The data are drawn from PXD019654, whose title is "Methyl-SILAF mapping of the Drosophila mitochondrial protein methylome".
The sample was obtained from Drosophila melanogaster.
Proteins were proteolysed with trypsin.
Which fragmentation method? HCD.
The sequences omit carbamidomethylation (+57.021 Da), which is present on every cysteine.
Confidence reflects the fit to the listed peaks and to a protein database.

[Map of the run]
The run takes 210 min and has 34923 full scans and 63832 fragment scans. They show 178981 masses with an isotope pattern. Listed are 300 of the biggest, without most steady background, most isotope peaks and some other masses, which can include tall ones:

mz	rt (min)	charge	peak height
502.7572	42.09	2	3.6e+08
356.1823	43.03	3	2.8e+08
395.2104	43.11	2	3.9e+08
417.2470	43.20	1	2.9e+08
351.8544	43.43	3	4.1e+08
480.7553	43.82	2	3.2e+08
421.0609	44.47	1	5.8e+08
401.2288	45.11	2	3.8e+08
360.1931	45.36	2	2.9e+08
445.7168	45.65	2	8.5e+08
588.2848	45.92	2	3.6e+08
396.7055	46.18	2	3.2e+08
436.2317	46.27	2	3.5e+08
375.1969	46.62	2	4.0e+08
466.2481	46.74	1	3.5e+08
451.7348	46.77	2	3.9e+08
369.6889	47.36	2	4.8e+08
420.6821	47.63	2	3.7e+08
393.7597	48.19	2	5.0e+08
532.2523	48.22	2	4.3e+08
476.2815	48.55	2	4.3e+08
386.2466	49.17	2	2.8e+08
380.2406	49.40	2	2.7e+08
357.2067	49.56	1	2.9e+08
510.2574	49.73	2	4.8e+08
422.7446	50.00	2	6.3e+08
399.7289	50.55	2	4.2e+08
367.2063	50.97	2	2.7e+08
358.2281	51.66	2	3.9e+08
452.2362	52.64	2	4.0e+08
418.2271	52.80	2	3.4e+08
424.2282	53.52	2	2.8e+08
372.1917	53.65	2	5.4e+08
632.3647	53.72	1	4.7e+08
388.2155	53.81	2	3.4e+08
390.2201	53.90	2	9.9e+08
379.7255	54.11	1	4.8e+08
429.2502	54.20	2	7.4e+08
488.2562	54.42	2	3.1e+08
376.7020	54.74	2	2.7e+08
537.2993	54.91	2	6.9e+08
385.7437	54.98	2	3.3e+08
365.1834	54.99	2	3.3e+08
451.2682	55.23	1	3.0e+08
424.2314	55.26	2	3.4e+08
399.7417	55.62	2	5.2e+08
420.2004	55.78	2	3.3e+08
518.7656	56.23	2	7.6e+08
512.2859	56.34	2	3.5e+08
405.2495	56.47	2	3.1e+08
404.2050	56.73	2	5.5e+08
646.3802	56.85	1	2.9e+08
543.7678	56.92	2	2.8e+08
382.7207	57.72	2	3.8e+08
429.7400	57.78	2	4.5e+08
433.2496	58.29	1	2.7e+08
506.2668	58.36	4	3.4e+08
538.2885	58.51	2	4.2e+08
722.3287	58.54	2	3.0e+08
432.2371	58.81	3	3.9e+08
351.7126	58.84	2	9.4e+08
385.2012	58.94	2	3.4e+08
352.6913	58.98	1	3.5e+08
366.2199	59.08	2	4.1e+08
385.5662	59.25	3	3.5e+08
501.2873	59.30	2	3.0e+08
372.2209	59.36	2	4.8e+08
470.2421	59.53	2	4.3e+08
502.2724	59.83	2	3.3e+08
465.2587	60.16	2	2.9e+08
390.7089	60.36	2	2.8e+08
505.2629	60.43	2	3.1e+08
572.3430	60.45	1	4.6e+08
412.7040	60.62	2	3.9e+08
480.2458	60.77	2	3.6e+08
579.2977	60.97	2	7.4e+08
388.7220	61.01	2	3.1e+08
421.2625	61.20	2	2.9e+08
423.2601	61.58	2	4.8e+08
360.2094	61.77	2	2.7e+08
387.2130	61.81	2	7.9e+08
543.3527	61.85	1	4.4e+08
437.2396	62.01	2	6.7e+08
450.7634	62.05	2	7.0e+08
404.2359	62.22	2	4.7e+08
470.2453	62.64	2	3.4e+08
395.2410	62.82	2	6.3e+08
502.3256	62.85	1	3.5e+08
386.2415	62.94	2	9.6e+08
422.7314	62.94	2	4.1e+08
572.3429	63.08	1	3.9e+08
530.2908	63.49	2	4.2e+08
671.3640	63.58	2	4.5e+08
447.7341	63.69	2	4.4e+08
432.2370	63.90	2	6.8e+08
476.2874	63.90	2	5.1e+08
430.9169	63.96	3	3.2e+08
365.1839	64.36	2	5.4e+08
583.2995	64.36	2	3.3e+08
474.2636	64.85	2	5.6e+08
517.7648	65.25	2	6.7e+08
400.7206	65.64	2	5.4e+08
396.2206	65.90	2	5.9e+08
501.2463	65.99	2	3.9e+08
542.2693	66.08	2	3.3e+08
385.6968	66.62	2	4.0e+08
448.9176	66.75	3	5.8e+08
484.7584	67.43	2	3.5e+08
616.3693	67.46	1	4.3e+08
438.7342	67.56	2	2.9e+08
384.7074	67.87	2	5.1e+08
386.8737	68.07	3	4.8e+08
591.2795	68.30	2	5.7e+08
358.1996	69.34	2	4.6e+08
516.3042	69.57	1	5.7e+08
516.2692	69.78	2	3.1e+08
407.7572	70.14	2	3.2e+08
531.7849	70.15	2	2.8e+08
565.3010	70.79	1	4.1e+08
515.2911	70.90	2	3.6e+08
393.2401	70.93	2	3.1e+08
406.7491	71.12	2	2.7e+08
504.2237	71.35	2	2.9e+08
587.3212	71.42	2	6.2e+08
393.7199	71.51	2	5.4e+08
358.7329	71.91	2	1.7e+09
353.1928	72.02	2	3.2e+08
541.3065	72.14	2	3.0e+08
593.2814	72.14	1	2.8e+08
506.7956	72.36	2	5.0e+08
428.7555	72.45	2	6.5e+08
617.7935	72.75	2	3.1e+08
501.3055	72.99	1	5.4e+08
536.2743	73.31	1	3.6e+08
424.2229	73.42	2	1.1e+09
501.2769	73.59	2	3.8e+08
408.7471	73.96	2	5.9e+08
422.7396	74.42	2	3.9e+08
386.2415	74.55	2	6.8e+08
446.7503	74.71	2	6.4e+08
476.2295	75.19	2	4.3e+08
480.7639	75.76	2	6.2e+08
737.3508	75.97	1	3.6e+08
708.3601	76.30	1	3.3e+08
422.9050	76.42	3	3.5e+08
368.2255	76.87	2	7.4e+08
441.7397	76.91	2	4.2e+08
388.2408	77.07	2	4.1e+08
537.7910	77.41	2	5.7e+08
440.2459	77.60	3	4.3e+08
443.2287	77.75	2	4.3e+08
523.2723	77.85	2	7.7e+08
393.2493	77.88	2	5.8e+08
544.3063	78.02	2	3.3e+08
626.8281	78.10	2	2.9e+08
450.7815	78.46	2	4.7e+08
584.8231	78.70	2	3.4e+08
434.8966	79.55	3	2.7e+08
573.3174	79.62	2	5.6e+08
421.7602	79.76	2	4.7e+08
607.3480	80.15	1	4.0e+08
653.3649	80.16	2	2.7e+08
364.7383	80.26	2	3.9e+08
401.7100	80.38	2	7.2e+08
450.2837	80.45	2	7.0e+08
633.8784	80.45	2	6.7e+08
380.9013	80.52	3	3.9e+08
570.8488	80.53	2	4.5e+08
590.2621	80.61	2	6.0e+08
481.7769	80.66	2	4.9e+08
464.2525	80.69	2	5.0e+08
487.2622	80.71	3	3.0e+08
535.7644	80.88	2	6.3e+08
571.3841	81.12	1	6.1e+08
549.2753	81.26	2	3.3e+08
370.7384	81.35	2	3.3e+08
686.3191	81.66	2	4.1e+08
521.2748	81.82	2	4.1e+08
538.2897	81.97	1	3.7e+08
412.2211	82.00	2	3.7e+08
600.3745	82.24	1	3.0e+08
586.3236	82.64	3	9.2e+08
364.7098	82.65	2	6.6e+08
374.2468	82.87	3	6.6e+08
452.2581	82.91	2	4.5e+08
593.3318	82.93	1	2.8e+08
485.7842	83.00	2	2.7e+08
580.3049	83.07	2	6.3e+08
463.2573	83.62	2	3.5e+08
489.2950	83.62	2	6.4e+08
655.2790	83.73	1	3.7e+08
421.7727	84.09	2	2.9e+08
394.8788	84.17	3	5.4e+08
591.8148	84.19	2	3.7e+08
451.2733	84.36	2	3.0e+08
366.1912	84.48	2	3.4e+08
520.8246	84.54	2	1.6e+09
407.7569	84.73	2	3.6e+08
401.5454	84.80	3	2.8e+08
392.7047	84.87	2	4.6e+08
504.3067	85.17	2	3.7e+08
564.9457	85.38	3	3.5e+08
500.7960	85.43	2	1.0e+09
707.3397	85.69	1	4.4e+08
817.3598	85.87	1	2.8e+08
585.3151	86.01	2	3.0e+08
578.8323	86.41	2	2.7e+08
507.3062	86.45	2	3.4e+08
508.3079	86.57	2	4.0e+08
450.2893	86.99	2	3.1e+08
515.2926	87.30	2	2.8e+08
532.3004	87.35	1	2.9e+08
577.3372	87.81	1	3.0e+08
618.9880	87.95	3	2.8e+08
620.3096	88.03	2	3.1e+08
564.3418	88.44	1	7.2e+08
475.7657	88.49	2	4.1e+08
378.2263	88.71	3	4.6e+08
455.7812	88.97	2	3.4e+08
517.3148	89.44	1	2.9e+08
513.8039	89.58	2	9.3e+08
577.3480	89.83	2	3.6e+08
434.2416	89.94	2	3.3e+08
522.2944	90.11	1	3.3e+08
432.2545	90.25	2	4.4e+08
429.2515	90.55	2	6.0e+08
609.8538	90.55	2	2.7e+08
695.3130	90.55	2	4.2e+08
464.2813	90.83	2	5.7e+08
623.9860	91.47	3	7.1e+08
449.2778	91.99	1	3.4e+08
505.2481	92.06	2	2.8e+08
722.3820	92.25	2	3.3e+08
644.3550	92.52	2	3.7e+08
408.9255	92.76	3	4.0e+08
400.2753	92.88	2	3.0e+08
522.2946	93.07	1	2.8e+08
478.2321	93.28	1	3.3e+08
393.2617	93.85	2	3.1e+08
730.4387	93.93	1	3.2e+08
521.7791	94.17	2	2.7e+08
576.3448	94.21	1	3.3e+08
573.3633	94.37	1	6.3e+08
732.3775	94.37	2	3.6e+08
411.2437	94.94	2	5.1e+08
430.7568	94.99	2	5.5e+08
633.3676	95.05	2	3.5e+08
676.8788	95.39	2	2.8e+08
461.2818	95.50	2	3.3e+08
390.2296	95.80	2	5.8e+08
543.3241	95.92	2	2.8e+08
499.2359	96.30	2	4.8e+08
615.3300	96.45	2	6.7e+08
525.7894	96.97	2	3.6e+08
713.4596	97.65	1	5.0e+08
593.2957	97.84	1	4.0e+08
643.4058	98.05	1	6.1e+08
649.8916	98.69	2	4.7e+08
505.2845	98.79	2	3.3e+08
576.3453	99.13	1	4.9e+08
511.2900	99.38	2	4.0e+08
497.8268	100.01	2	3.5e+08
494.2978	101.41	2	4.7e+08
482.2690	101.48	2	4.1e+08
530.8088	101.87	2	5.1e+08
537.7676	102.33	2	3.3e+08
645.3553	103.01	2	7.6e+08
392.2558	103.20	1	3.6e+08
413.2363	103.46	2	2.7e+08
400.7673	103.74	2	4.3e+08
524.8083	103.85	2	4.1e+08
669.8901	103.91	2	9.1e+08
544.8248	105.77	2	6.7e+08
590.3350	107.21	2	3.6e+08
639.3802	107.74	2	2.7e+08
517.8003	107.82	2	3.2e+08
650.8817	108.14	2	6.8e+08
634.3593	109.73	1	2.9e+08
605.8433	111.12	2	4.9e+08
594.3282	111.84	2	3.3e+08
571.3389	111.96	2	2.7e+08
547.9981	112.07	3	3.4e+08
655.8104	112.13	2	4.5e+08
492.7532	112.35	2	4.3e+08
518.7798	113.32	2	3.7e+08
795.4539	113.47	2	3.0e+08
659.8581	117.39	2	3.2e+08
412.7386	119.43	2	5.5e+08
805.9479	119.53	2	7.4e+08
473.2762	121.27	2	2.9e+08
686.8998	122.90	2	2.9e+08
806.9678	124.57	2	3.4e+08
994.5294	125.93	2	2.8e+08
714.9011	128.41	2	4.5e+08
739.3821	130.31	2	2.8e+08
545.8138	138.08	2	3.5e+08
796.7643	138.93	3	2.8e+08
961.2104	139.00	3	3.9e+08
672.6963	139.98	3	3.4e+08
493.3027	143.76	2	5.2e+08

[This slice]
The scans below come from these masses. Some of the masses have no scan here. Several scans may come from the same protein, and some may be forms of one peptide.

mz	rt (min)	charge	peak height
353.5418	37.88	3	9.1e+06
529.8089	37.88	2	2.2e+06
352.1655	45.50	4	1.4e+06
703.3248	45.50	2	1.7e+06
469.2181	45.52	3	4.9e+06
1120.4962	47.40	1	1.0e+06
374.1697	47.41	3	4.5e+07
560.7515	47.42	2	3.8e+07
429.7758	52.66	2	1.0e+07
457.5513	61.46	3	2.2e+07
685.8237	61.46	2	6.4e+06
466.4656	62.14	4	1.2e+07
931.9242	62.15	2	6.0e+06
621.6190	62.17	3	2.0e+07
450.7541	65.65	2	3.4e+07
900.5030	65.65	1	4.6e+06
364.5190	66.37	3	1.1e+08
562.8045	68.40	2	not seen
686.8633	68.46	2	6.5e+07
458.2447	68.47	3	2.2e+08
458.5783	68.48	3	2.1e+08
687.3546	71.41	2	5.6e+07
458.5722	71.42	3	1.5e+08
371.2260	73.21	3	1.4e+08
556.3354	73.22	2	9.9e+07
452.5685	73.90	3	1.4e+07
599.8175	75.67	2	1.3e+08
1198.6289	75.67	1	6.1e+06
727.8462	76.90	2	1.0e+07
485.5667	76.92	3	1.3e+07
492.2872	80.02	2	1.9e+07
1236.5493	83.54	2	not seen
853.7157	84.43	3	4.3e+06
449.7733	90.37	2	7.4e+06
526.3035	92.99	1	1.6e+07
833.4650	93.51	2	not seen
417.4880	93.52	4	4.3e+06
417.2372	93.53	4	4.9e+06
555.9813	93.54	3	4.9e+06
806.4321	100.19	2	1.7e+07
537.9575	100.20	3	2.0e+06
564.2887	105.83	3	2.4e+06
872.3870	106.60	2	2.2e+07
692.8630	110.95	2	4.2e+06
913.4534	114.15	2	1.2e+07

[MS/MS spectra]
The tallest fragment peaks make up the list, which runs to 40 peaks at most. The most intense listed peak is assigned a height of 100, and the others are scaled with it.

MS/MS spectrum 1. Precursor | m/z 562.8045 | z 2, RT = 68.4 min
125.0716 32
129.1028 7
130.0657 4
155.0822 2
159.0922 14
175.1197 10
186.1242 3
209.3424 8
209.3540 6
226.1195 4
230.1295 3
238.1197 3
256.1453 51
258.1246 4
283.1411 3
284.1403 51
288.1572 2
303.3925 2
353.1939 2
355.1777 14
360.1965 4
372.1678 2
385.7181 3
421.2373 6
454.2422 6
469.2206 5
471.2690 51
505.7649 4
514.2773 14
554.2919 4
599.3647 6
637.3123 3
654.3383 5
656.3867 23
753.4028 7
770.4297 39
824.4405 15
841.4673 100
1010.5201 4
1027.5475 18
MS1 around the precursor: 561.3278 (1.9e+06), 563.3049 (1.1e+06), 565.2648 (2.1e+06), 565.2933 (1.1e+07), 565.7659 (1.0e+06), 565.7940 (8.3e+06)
Top candidate: PWANGKPAQR
ID confidence: 0.99
From: Protein stunted (sun, Q9VXN2)
Interpreted peaks: [(841.47, "y8"), (471.27, "y4"), (284.14, "b2"), (256.15, "a2"), (770.43, "y7"), (656.39, "y6"), (1027.55, "y9"), (824.44, "y8-NH3"), (159.09, "immonium W"), (514.28, "y9(2+)"), (355.18, "b3"), (175.12, "y1"), (753.40, "y7-NH3"), (421.24, "y8(2+)"), (599.36, "y5"), (454.24, "y4-NH3"), (654.34, "b6"), (469.22, "b4"), (505.76, "y9-NH3(2+)"), (554.29, "p-NH3(2+)"), (258.12, "internal WA"), (1010.52, "y9-NH3"), (385.72, "y7(2+)"), (230.13, "internal WA-CO"), (186.12, "internal GK"), (637.31, "b6-NH3"), (372.17, "internal WAN")]

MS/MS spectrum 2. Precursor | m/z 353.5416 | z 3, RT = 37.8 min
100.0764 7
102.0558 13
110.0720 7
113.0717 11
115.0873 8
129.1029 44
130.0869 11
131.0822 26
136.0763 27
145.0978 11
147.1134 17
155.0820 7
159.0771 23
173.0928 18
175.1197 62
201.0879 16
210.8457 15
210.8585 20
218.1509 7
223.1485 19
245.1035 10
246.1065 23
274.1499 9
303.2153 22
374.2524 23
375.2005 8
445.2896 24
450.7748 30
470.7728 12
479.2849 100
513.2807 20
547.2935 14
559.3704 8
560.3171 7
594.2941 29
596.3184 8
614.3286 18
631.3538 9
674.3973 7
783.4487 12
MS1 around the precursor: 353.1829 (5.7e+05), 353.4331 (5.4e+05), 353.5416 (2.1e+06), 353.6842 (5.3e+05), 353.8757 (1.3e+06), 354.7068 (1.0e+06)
Top candidate: TGLRADAAKR
ID confidence: 0.99
From: Protein stunted (sun, Q9VXN2)
Interpreted peaks: [(479.28, "y9(2+)"), (175.12, "y1"), (450.77, "y8(2+)"), (131.08, "a2"), (445.29, "y4"), (374.25, "y3"), (159.08, "b2"), (303.22, "y2"), (223.15, "y4(2+)"), (614.33, "b6"), (470.77, "y9-NH3(2+)"), (631.35, "y6"), (596.32, "b6-H2O"), (560.32, "y5")]

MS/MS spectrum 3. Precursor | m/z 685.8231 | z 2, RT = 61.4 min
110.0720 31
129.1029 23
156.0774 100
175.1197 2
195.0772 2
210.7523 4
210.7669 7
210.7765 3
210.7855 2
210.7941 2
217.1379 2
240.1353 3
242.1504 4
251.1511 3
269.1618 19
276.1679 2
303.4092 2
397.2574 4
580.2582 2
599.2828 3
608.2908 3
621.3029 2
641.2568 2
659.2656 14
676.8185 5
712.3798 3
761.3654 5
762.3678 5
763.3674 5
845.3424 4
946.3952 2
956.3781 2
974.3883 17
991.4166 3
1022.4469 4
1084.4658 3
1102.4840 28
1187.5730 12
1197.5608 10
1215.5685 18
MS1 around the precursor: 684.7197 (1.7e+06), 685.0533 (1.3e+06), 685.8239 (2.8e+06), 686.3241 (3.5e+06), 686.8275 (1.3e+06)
Top candidate: EEREDWEKIH
ID confidence: 0.99
From: Cytochrome b-c1 complex subunit 7 (UQCR-14, Q9VXI6)
Interpreted peaks: [(156.08, "y1"), (110.07, "immonium H"), (1102.48, "b8"), (269.16, "y2"), (1215.57, "b9"), (974.39, "b7"), (659.27, "b5"), (1187.57, "a9"), (1197.56, "b9-H2O"), (676.82, "p-H2O(2+)"), (397.26, "y3"), (845.34, "b6"), (599.28, "b9-H2O(2+)"), (712.38, "y5"), (1084.47, "b8-H2O"), (608.29, "b9(2+)"), (251.15, "y2-H2O"), (956.38, "b7-H2O"), (946.40, "a7"), (621.30, "y9(2+)"), (641.26, "b5-H2O")]

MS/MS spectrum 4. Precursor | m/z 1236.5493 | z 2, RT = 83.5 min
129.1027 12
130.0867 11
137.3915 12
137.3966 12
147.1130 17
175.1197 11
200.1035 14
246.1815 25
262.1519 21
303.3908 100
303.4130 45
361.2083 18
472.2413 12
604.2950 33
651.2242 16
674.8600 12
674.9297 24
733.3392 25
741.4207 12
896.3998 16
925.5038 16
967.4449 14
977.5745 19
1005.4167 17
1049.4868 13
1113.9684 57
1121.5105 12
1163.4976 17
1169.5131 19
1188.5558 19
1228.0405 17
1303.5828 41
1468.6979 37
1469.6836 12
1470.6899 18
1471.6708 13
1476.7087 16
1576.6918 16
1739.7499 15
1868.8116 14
Top candidate: GFNQYGLHRDDCLYENEDVK
ID confidence: 0.90
From: Cytochrome b-c1 complex subunit 7 (UQCR-14, Q9VXI6)
Interpreted peaks: [(1113.97, "b18(2+)"), (1303.58, "b11"), (604.30, "y5"), (733.34, "y6"), (246.18, "y2"), (1188.56, "b10"), (1169.51, "y9"), (361.21, "y3"), (147.11, "y1"), (1228.04, "p-NH3(2+)"), (1163.50, "b19(2+)"), (896.40, "y7"), (1576.69, "b13"), (1739.75, "b14"), (1868.81, "b15"), (472.24, "y4-H2O"), (129.10, "y1-H2O"), (130.09, "y1-NH3")]

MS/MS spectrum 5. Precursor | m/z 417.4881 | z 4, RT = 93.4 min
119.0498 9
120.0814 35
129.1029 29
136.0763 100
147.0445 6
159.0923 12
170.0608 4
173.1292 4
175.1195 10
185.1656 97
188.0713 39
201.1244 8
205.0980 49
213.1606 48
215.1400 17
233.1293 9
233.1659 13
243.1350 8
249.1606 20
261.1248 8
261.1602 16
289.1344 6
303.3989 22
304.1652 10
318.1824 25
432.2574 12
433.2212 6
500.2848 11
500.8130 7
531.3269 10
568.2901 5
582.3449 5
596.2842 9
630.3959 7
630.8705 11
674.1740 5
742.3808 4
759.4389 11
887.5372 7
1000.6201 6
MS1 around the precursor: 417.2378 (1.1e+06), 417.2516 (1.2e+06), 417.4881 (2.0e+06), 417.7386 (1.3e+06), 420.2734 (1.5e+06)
Top candidate: YLEPYLKEVVKER at M+1
ID confidence: 0.99
From: Cytochrome b-c1 complex subunit 7 (UQCR-14, Q9VXI6)
Interpreted peaks: [(136.08, "immonium Y"), (249.16, "a2"), (432.26, "y3"), (759.44, "y6"), (630.87, "y10(2+)"), (175.12, "y1"), (304.17, "y2"), (531.33, "y4"), (887.54, "y7"), (500.81, "y8(2+)"), (630.40, "y5"), (1000.62, "y8"), (582.34, "y9(2+)")]

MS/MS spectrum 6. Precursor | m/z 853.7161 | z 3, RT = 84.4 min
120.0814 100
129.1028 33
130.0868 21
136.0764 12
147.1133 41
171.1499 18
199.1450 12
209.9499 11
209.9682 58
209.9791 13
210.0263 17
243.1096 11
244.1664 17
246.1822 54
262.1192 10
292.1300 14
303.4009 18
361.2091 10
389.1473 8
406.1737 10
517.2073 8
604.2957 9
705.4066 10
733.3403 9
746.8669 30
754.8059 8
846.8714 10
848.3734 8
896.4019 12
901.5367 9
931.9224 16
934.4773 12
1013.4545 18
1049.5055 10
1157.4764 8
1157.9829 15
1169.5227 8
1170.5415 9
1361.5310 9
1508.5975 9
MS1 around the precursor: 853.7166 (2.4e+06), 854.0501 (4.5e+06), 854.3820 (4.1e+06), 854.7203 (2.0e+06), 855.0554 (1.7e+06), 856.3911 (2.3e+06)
Compared with scan 4, this peptide measures about 87.04 Da heavier. Shared peaks include that scan's y1, y2, y3, y5, y6, y7 and y9. Moved by the same mass, divided by the ion's charge: scan 4's b18(2+) to 1157.48 (b19(2+) here).
Top candidate: SGFNQYGLHRDDCLYENEDVK
ID confidence: 0.99
From: Cytochrome b-c1 complex subunit 7 (UQCR-14, Q9VXI6)
Interpreted peaks: [(120.08, "immonium F"), (246.18, "y2"), (147.11, "y1"), (129.10, "y1-H2O"), (130.09, "y1-NH3"), (1013.45, "y16(2+)"), (931.92, "y15(2+)"), (1157.98, "b19(2+) 13C"), (292.13, "b3"), (136.08, "immonium Y"), (896.40, "y7"), (243.11, "internal NQ"), (361.21, "y3"), (406.17, "b4"), (846.87, "y13(2+)"), (262.12, "internal FN"), (733.34, "y6"), (604.30, "y5"), (1169.52, "y9"), (389.15, "b4-NH3"), (517.21, "b5-NH3"), (1157.48, "b19(2+)")]

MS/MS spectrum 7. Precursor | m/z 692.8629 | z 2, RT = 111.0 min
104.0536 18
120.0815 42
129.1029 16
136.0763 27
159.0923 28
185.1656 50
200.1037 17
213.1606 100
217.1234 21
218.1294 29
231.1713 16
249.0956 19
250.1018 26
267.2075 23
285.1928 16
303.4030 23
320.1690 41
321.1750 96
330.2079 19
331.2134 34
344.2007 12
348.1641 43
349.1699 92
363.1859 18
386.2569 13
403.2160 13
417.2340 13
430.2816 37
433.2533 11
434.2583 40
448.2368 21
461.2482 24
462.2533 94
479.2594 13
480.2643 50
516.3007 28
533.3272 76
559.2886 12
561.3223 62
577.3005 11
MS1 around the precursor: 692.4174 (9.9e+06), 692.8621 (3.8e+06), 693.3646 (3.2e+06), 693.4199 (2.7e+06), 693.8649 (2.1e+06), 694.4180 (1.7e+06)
Top candidate: AAGITYIQYSNIA
ID confidence: 0.40
From: Protein stunted (sun, Q9VXN2), if the peptide is right
Interpreted peaks: [(136.08, "immonium Y"), (200.10, "b3"), (559.29, "b6-H2O"), (577.30, "b6")]

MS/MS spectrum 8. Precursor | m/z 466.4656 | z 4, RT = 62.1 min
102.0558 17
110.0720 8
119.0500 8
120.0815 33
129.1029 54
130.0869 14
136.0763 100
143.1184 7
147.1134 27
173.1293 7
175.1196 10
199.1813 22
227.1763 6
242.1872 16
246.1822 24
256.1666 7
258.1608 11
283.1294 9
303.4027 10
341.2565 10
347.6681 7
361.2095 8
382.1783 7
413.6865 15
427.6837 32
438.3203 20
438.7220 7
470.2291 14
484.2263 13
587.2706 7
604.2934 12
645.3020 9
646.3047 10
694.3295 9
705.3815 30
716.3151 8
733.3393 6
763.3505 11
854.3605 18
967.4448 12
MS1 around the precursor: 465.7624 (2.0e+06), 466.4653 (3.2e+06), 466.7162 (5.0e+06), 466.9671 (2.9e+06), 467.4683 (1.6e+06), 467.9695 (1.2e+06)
Against scan 4, this peptide measures about 609.25 Da lighter. Shared peaks include that scan's y1, y2, y3, y5 and y6. Shifted by that mass: scan 4's b11 to 694.33 (b6 here), b13 to 967.44 (b8 here).
Top candidate: GLHRDDCLYENEDVK
ID confidence: 0.99
From: Cytochrome b-c1 complex subunit 7 (UQCR-14, Q9VXI6)
Interpreted peaks: [(136.08, "immonium Y"), (129.10, "y1-H2O"), (427.68, "b7(2+)"), (147.11, "y1"), (246.18, "y2"), (854.36, "b7"), (102.06, "immonium E"), (130.09, "y1-NH3"), (484.23, "b8(2+)"), (604.29, "y5"), (967.44, "b8"), (694.33, "b6"), (110.07, "immonium H"), (716.32, "y6-NH3"), (361.21, "y3"), (347.67, "b6(2+)"), (587.27, "y5-NH3"), (143.12, "a2"), (733.34, "y6")]

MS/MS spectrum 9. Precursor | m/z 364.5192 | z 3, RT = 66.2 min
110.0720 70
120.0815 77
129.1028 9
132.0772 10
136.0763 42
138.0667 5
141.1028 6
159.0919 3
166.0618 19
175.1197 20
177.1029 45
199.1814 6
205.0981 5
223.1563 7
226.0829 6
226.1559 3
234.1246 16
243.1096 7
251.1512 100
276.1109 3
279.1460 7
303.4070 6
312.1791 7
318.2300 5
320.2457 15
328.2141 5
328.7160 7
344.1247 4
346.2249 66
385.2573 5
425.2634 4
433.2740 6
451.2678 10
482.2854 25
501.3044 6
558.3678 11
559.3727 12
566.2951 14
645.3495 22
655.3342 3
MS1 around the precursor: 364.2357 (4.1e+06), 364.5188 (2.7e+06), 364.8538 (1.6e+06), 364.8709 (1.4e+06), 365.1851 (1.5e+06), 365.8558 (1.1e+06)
Top candidate: GFNQYGLHR
ID confidence: 0.95
From: Cytochrome b-c1 complex subunit 7 (UQCR-14, Q9VXI6)
Interpreted peaks: [(251.15, "internal LH"), (120.08, "immonium F"), (110.07, "immonium H"), (177.10, "a2"), (136.08, "immonium Y"), (482.29, "y4"), (645.35, "y5"), (175.12, "y1"), (312.18, "y2"), (223.16, "internal LH-CO"), (243.11, "internal NQ"), (205.10, "b2"), (425.26, "y3")]

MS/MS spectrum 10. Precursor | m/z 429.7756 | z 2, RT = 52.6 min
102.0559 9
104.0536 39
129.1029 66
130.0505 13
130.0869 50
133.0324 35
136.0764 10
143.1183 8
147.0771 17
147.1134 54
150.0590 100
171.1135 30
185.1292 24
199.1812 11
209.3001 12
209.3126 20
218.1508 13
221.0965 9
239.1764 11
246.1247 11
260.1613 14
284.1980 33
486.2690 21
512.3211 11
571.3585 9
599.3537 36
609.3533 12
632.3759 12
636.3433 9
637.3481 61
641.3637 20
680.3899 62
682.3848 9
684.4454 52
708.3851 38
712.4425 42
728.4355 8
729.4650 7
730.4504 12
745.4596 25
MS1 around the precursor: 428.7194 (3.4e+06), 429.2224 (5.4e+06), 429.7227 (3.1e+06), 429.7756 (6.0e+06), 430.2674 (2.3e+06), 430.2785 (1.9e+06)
Top candidate: ILRESLK
ID confidence: 0.98
From: Protein stunted (sun, Q9VXN2) (or a close relative)
Interpreted peaks: [(129.10, "y1-H2O"), (147.11, "y1"), (684.45, "a6"), (130.09, "y1-NH3"), (712.44, "b6"), (599.35, "b5"), (745.46, "y6"), (486.27, "internal LRES"), (632.38, "y5"), (512.32, "b4"), (199.18, "a2"), (571.36, "a5"), (102.06, "immonium E"), (728.44, "y6-NH3")]

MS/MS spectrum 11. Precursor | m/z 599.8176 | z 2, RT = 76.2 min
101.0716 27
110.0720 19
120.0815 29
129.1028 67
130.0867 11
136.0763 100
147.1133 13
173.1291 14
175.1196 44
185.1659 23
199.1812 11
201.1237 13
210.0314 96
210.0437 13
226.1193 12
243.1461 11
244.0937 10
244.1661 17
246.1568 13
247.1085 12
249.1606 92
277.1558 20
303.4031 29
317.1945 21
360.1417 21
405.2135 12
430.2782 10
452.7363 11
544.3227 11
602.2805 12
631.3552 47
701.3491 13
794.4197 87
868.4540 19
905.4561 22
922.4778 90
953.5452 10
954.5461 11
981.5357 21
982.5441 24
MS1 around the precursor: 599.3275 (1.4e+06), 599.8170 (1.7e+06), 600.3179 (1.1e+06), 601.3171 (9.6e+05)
Top candidate: YIQYSNIAAR
ID confidence: 0.99
From: Protein stunted (sun, Q9VXN2)
Interpreted peaks: [(136.08, "immonium Y"), (249.16, "a2"), (922.48, "y8"), (794.42, "y7"), (631.36, "y6"), (175.12, "y1"), (101.07, "immonium Q"), (905.46, "y8-NH3"), (317.19, "y3"), (277.16, "b2"), (246.16, "y2"), (405.21, "b3"), (452.74, "y8-H2O(2+)"), (544.32, "y5"), (430.28, "y4")]

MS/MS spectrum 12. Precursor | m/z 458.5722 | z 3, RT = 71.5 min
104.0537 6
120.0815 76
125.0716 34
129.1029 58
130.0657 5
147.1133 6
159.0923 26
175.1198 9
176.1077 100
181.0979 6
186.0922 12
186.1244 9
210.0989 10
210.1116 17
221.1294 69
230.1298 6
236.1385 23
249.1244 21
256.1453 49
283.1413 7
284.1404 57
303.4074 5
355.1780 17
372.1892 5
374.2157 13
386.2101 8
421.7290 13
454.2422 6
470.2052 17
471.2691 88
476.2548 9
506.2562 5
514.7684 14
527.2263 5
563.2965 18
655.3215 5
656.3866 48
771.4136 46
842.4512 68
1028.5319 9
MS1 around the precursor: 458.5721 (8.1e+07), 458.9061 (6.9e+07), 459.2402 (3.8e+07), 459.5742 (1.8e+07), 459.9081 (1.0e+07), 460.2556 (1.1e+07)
Relative to scan 1, the neutral mass is about 249.10 Da heavier. The peaks in common include scan 1's y1, y4 and y6.
Top candidate: FTPWAN[Deamidated]GKPAQR
ID confidence: 0.99
From: Protein stunted (sun, Q9VXN2)
Interpreted peaks: [(471.27, "y4"), (120.08, "immonium F"), (221.13, "a2"), (842.45, "y8"), (284.14, "internal PW"), (256.15, "internal PW-CO"), (656.39, "y6"), (771.41, "y7"), (159.09, "immonium W"), (236.14, "y4(2+)"), (249.12, "b2"), (563.30, "y10(2+)"), (355.18, "internal PWA"), (470.21, "internal PWAN[Deamidated]"), (514.77, "y9(2+)"), (421.73, "y8(2+)"), (374.22, "y3"), (1028.53, "y9"), (175.12, "y1"), (186.12, "internal GK"), (386.21, "y7(2+)"), (454.24, "y4-NH3"), (527.23, "internal PWAN[Deamidated]G"), (372.19, "internal AN[Deamidated]GK"), (506.26, "y9-NH3(2+)"), (655.32, "internal PWAN[Deamidated]GK")]

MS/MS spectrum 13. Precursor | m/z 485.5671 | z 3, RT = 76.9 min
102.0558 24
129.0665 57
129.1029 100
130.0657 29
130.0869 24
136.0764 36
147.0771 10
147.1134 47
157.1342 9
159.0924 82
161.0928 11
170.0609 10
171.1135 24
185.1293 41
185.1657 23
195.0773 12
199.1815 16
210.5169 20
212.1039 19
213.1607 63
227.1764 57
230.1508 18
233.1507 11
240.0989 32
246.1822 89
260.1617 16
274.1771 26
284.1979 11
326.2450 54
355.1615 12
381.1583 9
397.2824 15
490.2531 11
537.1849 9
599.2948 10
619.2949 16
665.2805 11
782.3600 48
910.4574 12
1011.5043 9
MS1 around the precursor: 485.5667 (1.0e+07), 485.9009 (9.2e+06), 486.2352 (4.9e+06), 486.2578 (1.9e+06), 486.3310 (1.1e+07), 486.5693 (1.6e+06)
Top candidate: EQWTKYEEDVK
ID confidence: 0.99
From: Cytochrome b-c1 complex subunit 7 (UQCR-14, Q9VXI6)
Interpreted peaks: [(129.10, "y1-H2O"), (246.18, "y2"), (159.09, "immonium W"), (782.36, "y6"), (147.11, "y1"), (136.08, "immonium Y"), (240.10, "b2-H2O"), (130.09, "y1-NH3"), (102.06, "a1"), (619.29, "y5"), (910.46, "y7"), (490.25, "y4"), (599.29, "y9(2+)"), (1011.50, "y8"), (537.18, "internal YEED")]

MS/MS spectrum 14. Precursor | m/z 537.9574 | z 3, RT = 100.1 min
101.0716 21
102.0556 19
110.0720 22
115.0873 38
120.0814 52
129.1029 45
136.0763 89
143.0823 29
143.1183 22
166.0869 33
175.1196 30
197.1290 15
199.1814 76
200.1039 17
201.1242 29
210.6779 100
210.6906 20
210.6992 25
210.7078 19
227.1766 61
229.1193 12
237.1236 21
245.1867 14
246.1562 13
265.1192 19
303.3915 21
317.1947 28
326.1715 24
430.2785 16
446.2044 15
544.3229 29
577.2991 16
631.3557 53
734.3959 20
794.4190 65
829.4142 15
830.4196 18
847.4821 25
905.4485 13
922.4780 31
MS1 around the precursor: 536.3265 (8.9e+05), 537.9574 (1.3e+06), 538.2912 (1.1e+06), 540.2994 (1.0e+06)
Against scan 11, the neutral mass is about 413.23 Da heavier. Recurring here: scan 11's y1, y2, y3, y4, y5, y6, y7 and y8.
Top candidate: AAGITYIQYSNIAAR
ID confidence: 0.99
From: Protein stunted (sun, Q9VXN2)
Interpreted peaks: [(136.08, "immonium Y"), (794.42, "y7"), (631.36, "y6"), (115.09, "a2"), (922.48, "y8"), (175.12, "y1"), (143.08, "b2"), (544.32, "y5"), (317.19, "y3"), (101.07, "immonium Q"), (200.10, "b3"), (430.28, "y4"), (577.30, "b6"), (905.45, "y8-NH3"), (246.16, "y2")]

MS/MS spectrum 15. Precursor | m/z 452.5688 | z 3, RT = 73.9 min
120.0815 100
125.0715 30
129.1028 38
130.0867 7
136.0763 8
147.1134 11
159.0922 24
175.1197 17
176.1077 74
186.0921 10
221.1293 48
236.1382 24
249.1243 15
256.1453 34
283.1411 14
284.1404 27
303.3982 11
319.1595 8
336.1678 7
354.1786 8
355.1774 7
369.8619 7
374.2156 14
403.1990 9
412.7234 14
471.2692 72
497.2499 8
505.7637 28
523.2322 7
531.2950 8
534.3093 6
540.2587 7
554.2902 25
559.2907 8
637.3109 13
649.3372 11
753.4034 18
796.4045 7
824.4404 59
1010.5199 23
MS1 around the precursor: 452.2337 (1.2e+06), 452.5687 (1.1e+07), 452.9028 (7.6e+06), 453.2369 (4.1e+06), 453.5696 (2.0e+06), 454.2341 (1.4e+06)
Compared with scan 12, the neutral mass is about 18.01 Da lighter. The peaks in common include that scan's b2, y1, y3, y4 and y4(2+). Shifted by that mass, divided by the ion's charge: scan 12's y7 to 753.40, y8 to 824.44, y8(2+) to 412.72, y9 to 1010.52, y9(2+) to 505.76.
Top candidate: FTPWAN[Ammonia-loss]GKPAQR
ID confidence: 0.75
From: Protein stunted (sun, Q9VXN2), if the peptide is right
Interpreted peaks: [(120.08, "immonium F"), (471.27, "y4"), (824.44, "y8"), (221.13, "a2"), (256.15, "internal PW-CO"), (505.76, "y9(2+)"), (284.14, "internal PW"), (554.29, "y10(2+)"), (236.14, "y4(2+)"), (159.09, "immonium W"), (1010.52, "y9"), (753.40, "y7"), (175.12, "y1"), (249.12, "b2"), (374.22, "y3"), (283.14, "internal N[Ammonia-loss]GK"), (412.72, "y8(2+)"), (637.31, "internal PWAN[Ammonia-loss]GK"), (497.25, "y9-NH3(2+)"), (354.18, "internal AN[Ammonia-loss]GK"), (355.18, "internal PWA"), (369.86, "y10(3+)")]

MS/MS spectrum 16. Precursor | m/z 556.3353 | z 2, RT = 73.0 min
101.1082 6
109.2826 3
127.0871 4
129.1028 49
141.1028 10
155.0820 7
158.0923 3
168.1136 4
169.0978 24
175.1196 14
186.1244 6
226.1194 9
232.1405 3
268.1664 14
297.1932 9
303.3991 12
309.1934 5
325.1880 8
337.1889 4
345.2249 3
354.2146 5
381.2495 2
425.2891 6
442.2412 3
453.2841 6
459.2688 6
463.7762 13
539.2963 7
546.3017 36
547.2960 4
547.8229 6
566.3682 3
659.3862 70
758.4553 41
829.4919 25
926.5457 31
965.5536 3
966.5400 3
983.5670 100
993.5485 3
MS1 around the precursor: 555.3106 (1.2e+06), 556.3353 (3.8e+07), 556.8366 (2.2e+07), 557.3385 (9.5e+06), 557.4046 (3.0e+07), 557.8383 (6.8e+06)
Top candidate: KGPAVLSNLGR
ID confidence: 0.99
From: Cytochrome b-c1 complex subunit 7 (UQCR-14, Q9VXI6)
Interpreted peaks: [(983.57, "y10"), (659.39, "y6"), (758.46, "y7"), (546.30, "y5"), (926.55, "y9"), (829.49, "y8"), (169.10, "b2-NH3"), (268.17, "internal PAV"), (175.12, "y1"), (463.78, "y9(2+)"), (226.12, "internal GPA"), (325.19, "internal GPAV"), (155.08, "internal GP"), (453.28, "b5"), (425.29, "a5"), (186.12, "b2"), (547.82, "p-NH3(2+)"), (101.11, "a1"), (459.27, "y4"), (354.21, "b4"), (127.09, "internal GP-CO"), (337.19, "b4-NH3"), (168.11, "b2-H2O"), (158.09, "y1-NH3"), (345.22, "y3"), (566.37, "b6"), (442.24, "y4-NH3"), (966.54, "y10-NH3"), (232.14, "y2"), (965.55, "y10-H2O"), (381.25, "internal PAVL")]

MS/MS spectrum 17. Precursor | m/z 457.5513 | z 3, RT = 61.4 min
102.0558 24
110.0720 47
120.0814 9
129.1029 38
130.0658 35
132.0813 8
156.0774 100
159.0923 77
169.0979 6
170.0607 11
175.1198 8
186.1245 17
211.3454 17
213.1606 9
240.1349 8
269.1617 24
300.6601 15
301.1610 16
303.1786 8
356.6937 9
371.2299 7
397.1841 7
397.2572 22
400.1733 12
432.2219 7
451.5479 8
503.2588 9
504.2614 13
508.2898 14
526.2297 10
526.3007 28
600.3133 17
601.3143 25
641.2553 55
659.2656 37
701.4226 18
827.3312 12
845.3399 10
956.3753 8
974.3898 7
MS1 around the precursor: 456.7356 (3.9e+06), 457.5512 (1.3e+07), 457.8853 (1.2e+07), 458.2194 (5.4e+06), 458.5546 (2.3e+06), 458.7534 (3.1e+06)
The same neutral mass as scan 3, at another charge and at about the same time. The peaks in common include scan 3's b5, b6, b7, y1, y2 and y3.
Top candidate: EEREDWEKIH
ID confidence: 0.99
From: Cytochrome b-c1 complex subunit 7 (UQCR-14, Q9VXI6)
Interpreted peaks: [(156.08, "y1"), (159.09, "immonium W"), (641.26, "b5-H2O"), (110.07, "immonium H"), (659.27, "b5"), (526.30, "y4"), (269.16, "y2"), (102.06, "a1"), (397.26, "y3"), (508.29, "y4-H2O"), (827.33, "b6-H2O"), (845.34, "b6"), (526.23, "b4-H2O"), (356.69, "y5(2+)"), (451.55, "p-H2O(3+)"), (956.38, "b7-H2O"), (974.39, "b7"), (397.18, "b3-H2O"), (371.23, "internal EKI")]

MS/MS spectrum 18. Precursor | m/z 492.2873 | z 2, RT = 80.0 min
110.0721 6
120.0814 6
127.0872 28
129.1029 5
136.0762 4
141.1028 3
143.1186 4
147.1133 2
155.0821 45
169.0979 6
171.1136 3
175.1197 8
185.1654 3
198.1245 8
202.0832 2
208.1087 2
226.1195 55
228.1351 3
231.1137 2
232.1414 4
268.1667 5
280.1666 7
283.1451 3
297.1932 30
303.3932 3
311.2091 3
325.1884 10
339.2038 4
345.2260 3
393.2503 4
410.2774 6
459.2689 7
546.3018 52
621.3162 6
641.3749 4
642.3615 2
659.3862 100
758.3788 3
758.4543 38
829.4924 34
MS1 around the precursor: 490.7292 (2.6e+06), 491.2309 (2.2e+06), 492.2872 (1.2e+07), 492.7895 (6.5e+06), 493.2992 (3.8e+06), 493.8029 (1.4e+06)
Relative to scan 16, this peptide measures about 128.10 Da lighter. Recurring here: scan 16's y1, y2, y3, y4, y5, y6, y7 and y8. Shifted by that mass: scan 16's b4 to 226.12 (b3 here), b5 to 325.19 (b4 here).
Top candidate: GPAVLSNLGR
ID confidence: 0.99
From: Cytochrome b-c1 complex subunit 7 (UQCR-14, Q9VXI6)
Interpreted peaks: [(659.39, "y6"), (226.12, "b3"), (546.30, "y5"), (155.08, "b2"), (758.45, "y7"), (829.49, "y8"), (297.19, "a4"), (127.09, "a2"), (325.19, "b4"), (198.12, "a3"), (175.12, "y1"), (459.27, "y4"), (169.10, "internal PA"), (268.17, "internal PAV"), (143.12, "internal AV-CO"), (641.37, "y6-H2O"), (232.14, "y2"), (141.10, "internal PA-CO"), (228.14, "internal NL"), (171.11, "internal AV"), (345.23, "y3"), (208.11, "b3-H2O"), (642.36, "y6-NH3"), (202.08, "internal SN")]

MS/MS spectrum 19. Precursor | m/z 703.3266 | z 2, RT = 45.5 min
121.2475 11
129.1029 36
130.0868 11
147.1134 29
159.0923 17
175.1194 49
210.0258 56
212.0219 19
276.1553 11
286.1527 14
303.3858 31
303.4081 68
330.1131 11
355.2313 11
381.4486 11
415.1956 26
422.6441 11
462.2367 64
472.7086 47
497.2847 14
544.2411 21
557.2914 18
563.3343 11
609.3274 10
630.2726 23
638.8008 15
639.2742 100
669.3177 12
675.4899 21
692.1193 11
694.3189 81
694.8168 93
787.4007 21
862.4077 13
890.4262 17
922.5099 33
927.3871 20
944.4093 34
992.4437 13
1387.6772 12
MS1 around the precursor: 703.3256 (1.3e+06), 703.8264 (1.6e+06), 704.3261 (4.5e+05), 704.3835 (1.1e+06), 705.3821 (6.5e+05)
Top candidate: EREEREDWEK
ID confidence: 0.99
From: Cytochrome b-c1 complex subunit 7 (UQCR-14, Q9VXI6)
Interpreted peaks: [(694.82, "p-NH3(2+)"), (694.32, "p-H2O(2+)"), (462.24, "y3"), (472.71, "b7(2+)"), (129.10, "y1-H2O"), (944.41, "b7"), (147.11, "y1"), (415.20, "b3"), (630.27, "b9(2+)"), (544.24, "b4"), (927.39, "b7-NH3"), (159.09, "immonium W"), (638.80, "y9(2+)"), (286.15, "b2"), (862.41, "y6"), (276.16, "y2"), (130.09, "y1-NH3")]

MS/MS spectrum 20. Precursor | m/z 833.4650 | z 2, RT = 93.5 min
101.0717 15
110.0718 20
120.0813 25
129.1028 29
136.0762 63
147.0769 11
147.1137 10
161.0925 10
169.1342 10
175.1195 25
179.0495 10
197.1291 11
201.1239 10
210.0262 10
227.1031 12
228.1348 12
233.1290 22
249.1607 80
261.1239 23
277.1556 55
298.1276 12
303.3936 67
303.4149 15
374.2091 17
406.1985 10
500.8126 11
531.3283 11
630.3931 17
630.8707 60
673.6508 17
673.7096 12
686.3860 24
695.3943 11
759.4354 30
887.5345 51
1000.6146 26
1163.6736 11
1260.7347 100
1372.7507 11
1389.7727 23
Top candidate: YLEPYLKEVVKER
ID confidence: 0.99
From: Cytochrome b-c1 complex subunit 7 (UQCR-14, Q9VXI6)
Interpreted peaks: [(1260.73, "y10"), (249.16, "a2"), (136.08, "immonium Y"), (630.87, "y10(2+)"), (277.16, "b2"), (887.53, "y7"), (759.44, "y6"), (1000.61, "y8"), (175.12, "y1"), (686.39, "y11-H2O(2+)"), (1389.77, "y11"), (261.12, "internal PY"), (233.13, "internal PY-CO"), (630.39, "y5"), (374.21, "internal PYL"), (227.10, "internal EP"), (1163.67, "y9"), (531.33, "y4"), (500.81, "y8(2+)"), (695.39, "y11(2+)"), (1372.75, "y11-NH3"), (406.20, "b3")]

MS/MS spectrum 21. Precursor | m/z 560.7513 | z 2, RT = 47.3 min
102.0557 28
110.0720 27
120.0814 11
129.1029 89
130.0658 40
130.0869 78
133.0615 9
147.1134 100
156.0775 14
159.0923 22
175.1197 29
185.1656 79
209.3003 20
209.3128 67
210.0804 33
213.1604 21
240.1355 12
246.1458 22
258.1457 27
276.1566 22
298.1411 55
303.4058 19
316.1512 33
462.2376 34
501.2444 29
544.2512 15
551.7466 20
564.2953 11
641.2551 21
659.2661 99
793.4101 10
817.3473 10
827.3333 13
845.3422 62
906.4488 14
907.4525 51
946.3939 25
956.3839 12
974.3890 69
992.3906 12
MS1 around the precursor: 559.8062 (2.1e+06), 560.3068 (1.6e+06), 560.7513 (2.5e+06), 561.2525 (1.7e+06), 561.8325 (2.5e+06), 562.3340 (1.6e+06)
Against scan 3, this peptide measures about 250.14 Da lighter. The peaks in common include scan 3's b5, b6 and b7. Shifted by that mass: scan 3's y3 to 147.11 (y1 here), y5 to 462.24 (y3 here).
Top candidate: EEREDWEK
ID confidence: 0.90
From: Cytochrome b-c1 complex subunit 7 (UQCR-14, Q9VXI6)
Interpreted peaks: [(147.11, "y1"), (659.27, "b5"), (129.10, "y1-H2O"), (130.09, "y1-NH3"), (974.39, "b7"), (845.34, "b6"), (462.24, "y3"), (102.06, "a1"), (258.15, "y2-H2O"), (946.39, "a7"), (159.09, "immonium W"), (276.16, "y2"), (641.26, "b5-H2O"), (551.75, "p-H2O(2+)"), (827.33, "b6-H2O"), (956.38, "b7-H2O"), (817.35, "a6")]

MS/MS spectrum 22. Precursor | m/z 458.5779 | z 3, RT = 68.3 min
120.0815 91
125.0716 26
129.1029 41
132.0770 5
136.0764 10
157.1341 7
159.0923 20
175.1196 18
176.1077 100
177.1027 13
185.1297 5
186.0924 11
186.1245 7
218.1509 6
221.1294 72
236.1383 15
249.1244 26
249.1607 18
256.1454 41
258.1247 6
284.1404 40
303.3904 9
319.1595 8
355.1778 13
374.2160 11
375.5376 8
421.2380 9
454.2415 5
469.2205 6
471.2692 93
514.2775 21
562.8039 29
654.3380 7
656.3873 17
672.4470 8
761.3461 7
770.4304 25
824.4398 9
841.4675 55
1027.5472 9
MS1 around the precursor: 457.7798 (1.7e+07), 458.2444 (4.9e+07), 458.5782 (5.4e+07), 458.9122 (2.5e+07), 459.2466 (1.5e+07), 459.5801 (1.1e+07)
Top candidate: FTPWANGKPAQR at M+1
ID confidence: 0.99
From: Protein stunted (sun, Q9VXN2)
Interpreted peaks: [(471.27, "y4"), (120.08, "immonium F"), (221.13, "a2"), (841.47, "y8"), (256.15, "internal PW-CO"), (284.14, "internal PW"), (562.80, "y10(2+)"), (249.12, "b2"), (770.43, "y7"), (514.28, "y9(2+)"), (159.09, "immonium W"), (175.12, "y1"), (656.39, "y6"), (236.14, "y4(2+)"), (355.18, "internal PWA"), (374.22, "y3"), (824.44, "y8-NH3"), (1027.55, "y9"), (421.24, "y8(2+)"), (375.54, "y10(3+)"), (186.12, "internal GK"), (654.34, "internal PWANGK"), (469.22, "internal PWAN"), (258.12, "internal WA"), (454.24, "y4-NH3")]

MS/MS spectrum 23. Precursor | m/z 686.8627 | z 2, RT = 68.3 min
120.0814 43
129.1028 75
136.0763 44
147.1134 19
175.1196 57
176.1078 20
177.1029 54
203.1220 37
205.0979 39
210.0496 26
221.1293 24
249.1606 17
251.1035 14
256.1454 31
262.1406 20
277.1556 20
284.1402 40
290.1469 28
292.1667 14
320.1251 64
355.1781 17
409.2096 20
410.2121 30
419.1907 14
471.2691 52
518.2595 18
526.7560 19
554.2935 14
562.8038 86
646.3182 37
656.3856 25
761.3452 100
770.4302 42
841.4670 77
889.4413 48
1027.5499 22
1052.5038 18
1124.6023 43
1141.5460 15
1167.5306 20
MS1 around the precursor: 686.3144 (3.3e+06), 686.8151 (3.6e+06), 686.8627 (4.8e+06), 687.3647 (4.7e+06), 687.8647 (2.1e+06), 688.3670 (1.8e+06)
Relative to scan 12, this peptide measures about 0.98 Da lighter. Shared peaks include scan 12's y1, y4 and y6. Shifted by that mass, divided by the ion's charge: scan 12's y7 to 770.43, y8 to 841.47, y9 to 1027.55, y10(2+) to 562.80.
Top candidate: FTPWANGKPAQR
ID confidence: 0.99
From: Protein stunted (sun, Q9VXN2)
Interpreted peaks: [(562.80, "y10(2+)"), (841.47, "y8"), (175.12, "y1"), (471.27, "y4"), (1124.60, "y10"), (120.08, "immonium F"), (770.43, "y7"), (656.39, "y6"), (221.13, "a2"), (1027.55, "y9"), (355.18, "internal PWA"), (554.29, "y10-NH3(2+)")]

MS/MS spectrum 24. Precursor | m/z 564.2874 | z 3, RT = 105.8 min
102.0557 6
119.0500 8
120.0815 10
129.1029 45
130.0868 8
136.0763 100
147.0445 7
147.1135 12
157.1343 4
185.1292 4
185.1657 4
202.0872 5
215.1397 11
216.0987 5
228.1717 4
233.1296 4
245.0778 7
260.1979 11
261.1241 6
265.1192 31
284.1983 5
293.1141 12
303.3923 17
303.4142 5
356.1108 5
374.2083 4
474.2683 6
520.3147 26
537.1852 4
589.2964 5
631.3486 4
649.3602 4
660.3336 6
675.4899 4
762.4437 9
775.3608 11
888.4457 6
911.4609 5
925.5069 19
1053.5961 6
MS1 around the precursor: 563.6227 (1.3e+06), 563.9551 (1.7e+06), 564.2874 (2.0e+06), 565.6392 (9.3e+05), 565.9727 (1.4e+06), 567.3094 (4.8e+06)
Top candidate: YEEDVKYLEPYLK at M+2
ID confidence: 0.99
From: Cytochrome b-c1 complex subunit 7 (UQCR-14, Q9VXI6)
Interpreted peaks: [(136.08, "immonium Y"), (129.10, "y1-H2O"), (265.12, "a2"), (520.31, "y4"), (925.51, "y7"), (147.11, "y1"), (293.11, "b2"), (260.20, "y2"), (762.44, "y6"), (130.09, "y1-NH3"), (245.08, "internal ED"), (102.06, "immonium E"), (261.12, "internal PY"), (1053.60, "y8"), (233.13, "internal PY-CO"), (649.36, "y5"), (374.21, "internal PYL"), (228.17, "internal VK"), (631.35, "y5-H2O"), (537.19, "b4")]

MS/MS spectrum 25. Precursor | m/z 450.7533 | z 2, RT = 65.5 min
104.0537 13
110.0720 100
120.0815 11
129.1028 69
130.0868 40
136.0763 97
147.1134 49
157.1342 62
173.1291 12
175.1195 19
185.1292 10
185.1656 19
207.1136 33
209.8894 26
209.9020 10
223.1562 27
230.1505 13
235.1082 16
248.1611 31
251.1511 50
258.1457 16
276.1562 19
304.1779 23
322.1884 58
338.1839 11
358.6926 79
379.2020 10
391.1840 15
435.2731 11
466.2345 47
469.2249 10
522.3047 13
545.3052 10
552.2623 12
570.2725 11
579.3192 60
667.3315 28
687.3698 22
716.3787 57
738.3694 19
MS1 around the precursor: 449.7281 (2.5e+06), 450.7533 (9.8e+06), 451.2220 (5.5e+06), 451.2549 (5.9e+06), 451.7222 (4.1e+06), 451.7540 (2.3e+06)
Top candidate: ALHLSMTK
ID confidence: 0.99
From: Cytochrome b-c1 complex subunit 7 (UQCR-14, Q9VXI6)
Interpreted peaks: [(110.07, "immonium H"), (358.69, "y6(2+)"), (129.10, "y1-H2O"), (157.13, "a2"), (579.32, "y5"), (322.19, "b3"), (716.38, "y6"), (251.15, "internal LH"), (147.11, "y1"), (466.23, "y4"), (130.09, "y1-NH3"), (248.16, "y2"), (223.16, "internal LH-CO"), (304.18, "b3-H2O"), (522.30, "b5"), (230.15, "y2-H2O"), (104.05, "immonium M"), (338.18, "internal HLS"), (435.27, "b4"), (185.13, "b2"), (469.22, "internal HLSM"), (379.20, "y3")]

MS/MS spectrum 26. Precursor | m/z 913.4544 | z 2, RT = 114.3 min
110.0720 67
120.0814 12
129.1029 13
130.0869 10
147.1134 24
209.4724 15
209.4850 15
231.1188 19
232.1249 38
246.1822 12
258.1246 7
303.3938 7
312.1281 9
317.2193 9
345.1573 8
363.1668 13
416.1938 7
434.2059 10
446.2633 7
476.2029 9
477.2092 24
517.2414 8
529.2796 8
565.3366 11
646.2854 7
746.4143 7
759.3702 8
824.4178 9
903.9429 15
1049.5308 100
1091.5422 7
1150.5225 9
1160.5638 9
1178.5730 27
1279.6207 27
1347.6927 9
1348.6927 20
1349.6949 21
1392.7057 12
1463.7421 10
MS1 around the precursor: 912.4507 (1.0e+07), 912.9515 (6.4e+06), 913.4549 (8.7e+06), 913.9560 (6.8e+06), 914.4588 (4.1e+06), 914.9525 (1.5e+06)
Top candidate: WAYNLSGFNQYGLHR
ID confidence: 0.60
From: Cytochrome b-c1 complex subunit 7 (UQCR-14, Q9VXI6), if the peptide is right
Interpreted peaks: [(110.07, "immonium H"), (1178.57, "y10"), (120.08, "immonium F"), (1160.56, "y10-H2O"), (258.12, "b2"), (1091.54, "y9")]

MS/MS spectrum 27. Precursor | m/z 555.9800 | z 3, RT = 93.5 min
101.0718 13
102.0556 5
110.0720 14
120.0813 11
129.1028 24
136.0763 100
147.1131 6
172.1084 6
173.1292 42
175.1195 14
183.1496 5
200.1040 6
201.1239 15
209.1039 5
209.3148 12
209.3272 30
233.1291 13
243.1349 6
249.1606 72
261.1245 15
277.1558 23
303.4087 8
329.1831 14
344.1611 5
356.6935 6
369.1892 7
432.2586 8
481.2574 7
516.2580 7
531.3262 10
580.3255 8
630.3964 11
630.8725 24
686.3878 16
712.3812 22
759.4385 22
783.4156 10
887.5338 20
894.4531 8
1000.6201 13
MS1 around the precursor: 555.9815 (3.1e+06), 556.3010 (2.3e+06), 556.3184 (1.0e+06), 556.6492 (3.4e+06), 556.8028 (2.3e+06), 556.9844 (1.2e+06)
Same neutral mass as scan 20, at another charge and at about the same time. Recurring here: scan 20's b2, y1, y4, y5, y6, y7, y8 and y10(2+).
Top candidate: YLEPYLKEVVKER
ID confidence: 0.99
From: Cytochrome b-c1 complex subunit 7 (UQCR-14, Q9VXI6)
Interpreted peaks: [(136.08, "immonium Y"), (249.16, "a2"), (630.87, "y10(2+)"), (277.16, "b2"), (759.44, "y6"), (887.53, "y7"), (686.39, "y11-H2O(2+)"), (261.12, "internal PY"), (175.12, "y1"), (233.13, "internal PY-CO"), (1000.62, "y8"), (630.40, "y5"), (531.33, "y4"), (432.26, "y3"), (243.13, "internal LE"), (102.06, "immonium E")]

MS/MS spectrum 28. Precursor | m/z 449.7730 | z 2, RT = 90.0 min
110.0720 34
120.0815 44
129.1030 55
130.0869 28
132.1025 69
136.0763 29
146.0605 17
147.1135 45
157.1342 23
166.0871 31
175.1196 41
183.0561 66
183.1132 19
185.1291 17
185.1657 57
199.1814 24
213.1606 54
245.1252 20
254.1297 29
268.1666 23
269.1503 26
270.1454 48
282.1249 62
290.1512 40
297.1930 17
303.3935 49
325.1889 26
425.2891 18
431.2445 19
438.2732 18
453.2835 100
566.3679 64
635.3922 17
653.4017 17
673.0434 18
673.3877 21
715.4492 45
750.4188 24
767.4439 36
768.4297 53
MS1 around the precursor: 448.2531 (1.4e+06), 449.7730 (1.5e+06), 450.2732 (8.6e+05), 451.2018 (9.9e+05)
Against scan 16, this peptide measures about 213.12 Da lighter. Shared peaks include that scan's b5 and b6. Shifted by that mass: that scan's y3 to 132.10 (y1 here).
Top candidate: KGPAVLSNL
ID confidence: 0.98
From: Cytochrome b-c1 complex subunit 7 (UQCR-14, Q9VXI6)
Interpreted peaks: [(453.28, "b5"), (132.10, "y1"), (566.37, "b6"), (767.44, "b8"), (325.19, "internal GPAV"), (750.42, "b8-NH3"), (268.17, "internal PAV"), (425.29, "a5"), (635.39, "b7-H2O"), (653.40, "b7")]

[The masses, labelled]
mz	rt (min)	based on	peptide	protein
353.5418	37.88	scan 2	TGLRADAAKR	sun
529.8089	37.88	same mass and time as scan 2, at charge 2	TGLRADAAKR	sun
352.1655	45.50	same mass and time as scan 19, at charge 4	EREEREDWEK	UQCR-14
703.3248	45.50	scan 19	EREEREDWEK	UQCR-14
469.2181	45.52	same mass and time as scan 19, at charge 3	EREEREDWEK	UQCR-14
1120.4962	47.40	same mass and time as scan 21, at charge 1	EEREDWEK	UQCR-14
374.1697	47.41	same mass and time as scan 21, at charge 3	EEREDWEK	UQCR-14
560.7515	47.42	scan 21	EEREDWEK	UQCR-14
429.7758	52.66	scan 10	ILRESLK	sun (or a close relative)
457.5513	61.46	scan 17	EEREDWEKIH	UQCR-14
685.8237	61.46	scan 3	EEREDWEKIH	UQCR-14
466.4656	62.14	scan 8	GLHRDDCLYENEDVK	UQCR-14
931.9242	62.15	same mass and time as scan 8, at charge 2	GLHRDDCLYENEDVK	UQCR-14
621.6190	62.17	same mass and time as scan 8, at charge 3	GLHRDDCLYENEDVK	UQCR-14
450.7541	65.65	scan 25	ALHLSMTK	UQCR-14
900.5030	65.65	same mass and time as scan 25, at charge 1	ALHLSMTK	UQCR-14
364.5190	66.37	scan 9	GFNQYGLHR	UQCR-14
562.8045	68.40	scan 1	PWANGKPAQR	sun
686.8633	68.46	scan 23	FTPWANGKPAQR	sun
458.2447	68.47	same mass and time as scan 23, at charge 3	FTPWANGKPAQR	sun
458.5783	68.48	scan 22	FTPWANGKPAQR at M+1	sun
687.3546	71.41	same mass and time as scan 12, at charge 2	FTPWAN[Deamidated]GKPAQR	sun
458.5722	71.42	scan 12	FTPWAN[Deamidated]GKPAQR	sun
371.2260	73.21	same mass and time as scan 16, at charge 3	KGPAVLSNLGR	UQCR-14
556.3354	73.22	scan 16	KGPAVLSNLGR	UQCR-14
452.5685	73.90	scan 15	FTPWAN[Ammonia-loss]GKPAQR (uncertain)	sun, if the peptide is right
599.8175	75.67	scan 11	YIQYSNIAAR	sun
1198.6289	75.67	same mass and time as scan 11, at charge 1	YIQYSNIAAR	sun
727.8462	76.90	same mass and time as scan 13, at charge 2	EQWTKYEEDVK	UQCR-14
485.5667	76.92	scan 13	EQWTKYEEDVK	UQCR-14
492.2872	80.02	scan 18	GPAVLSNLGR	UQCR-14
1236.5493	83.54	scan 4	GFNQYGLHRDDCLYENEDVK	UQCR-14
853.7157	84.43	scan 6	SGFNQYGLHRDDCLYENEDVK	UQCR-14
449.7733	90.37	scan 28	KGPAVLSNL	UQCR-14
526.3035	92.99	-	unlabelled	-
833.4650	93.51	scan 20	YLEPYLKEVVKER	UQCR-14
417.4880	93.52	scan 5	YLEPYLKEVVKER at M+1	UQCR-14
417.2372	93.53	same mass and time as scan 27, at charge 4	YLEPYLKEVVKER	UQCR-14
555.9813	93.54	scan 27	YLEPYLKEVVKER	UQCR-14
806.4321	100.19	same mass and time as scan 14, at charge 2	AAGITYIQYSNIAAR	sun
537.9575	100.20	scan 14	AAGITYIQYSNIAAR	sun
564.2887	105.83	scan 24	YEEDVKYLEPYLK at M+2	UQCR-14
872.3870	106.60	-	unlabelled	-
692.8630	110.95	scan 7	AAGITYIQYSNIA (only a guess)	sun, if the peptide is right
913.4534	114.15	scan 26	WAYNLSGFNQYGLHR (uncertain)	UQCR-14, if the peptide is right

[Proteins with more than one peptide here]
- Scans 1, 2, 10, 11, 12, 14, 22 and 23: 6 peptides of Protein stunted (sun, Q9VXN2). These scans cover residues 6-37 and 44-55 of its 61 residues. 1 of the peptides could also come from a close relative. Scans 7 and 15 may belong here too.
- Scans 3, 4, 5, 6, 8, 9, 13, 16, 17, 18, 19, 20, 21, 24, 25, 27 and 28: 14 peptides of Cytochrome b-c1 complex subunit 7 (UQCR-14, Q9VXI6). These scans cover residues 8-18, 24-44, 65-72 and 78-111 of its 111 residues. Scan 26 may belong here too.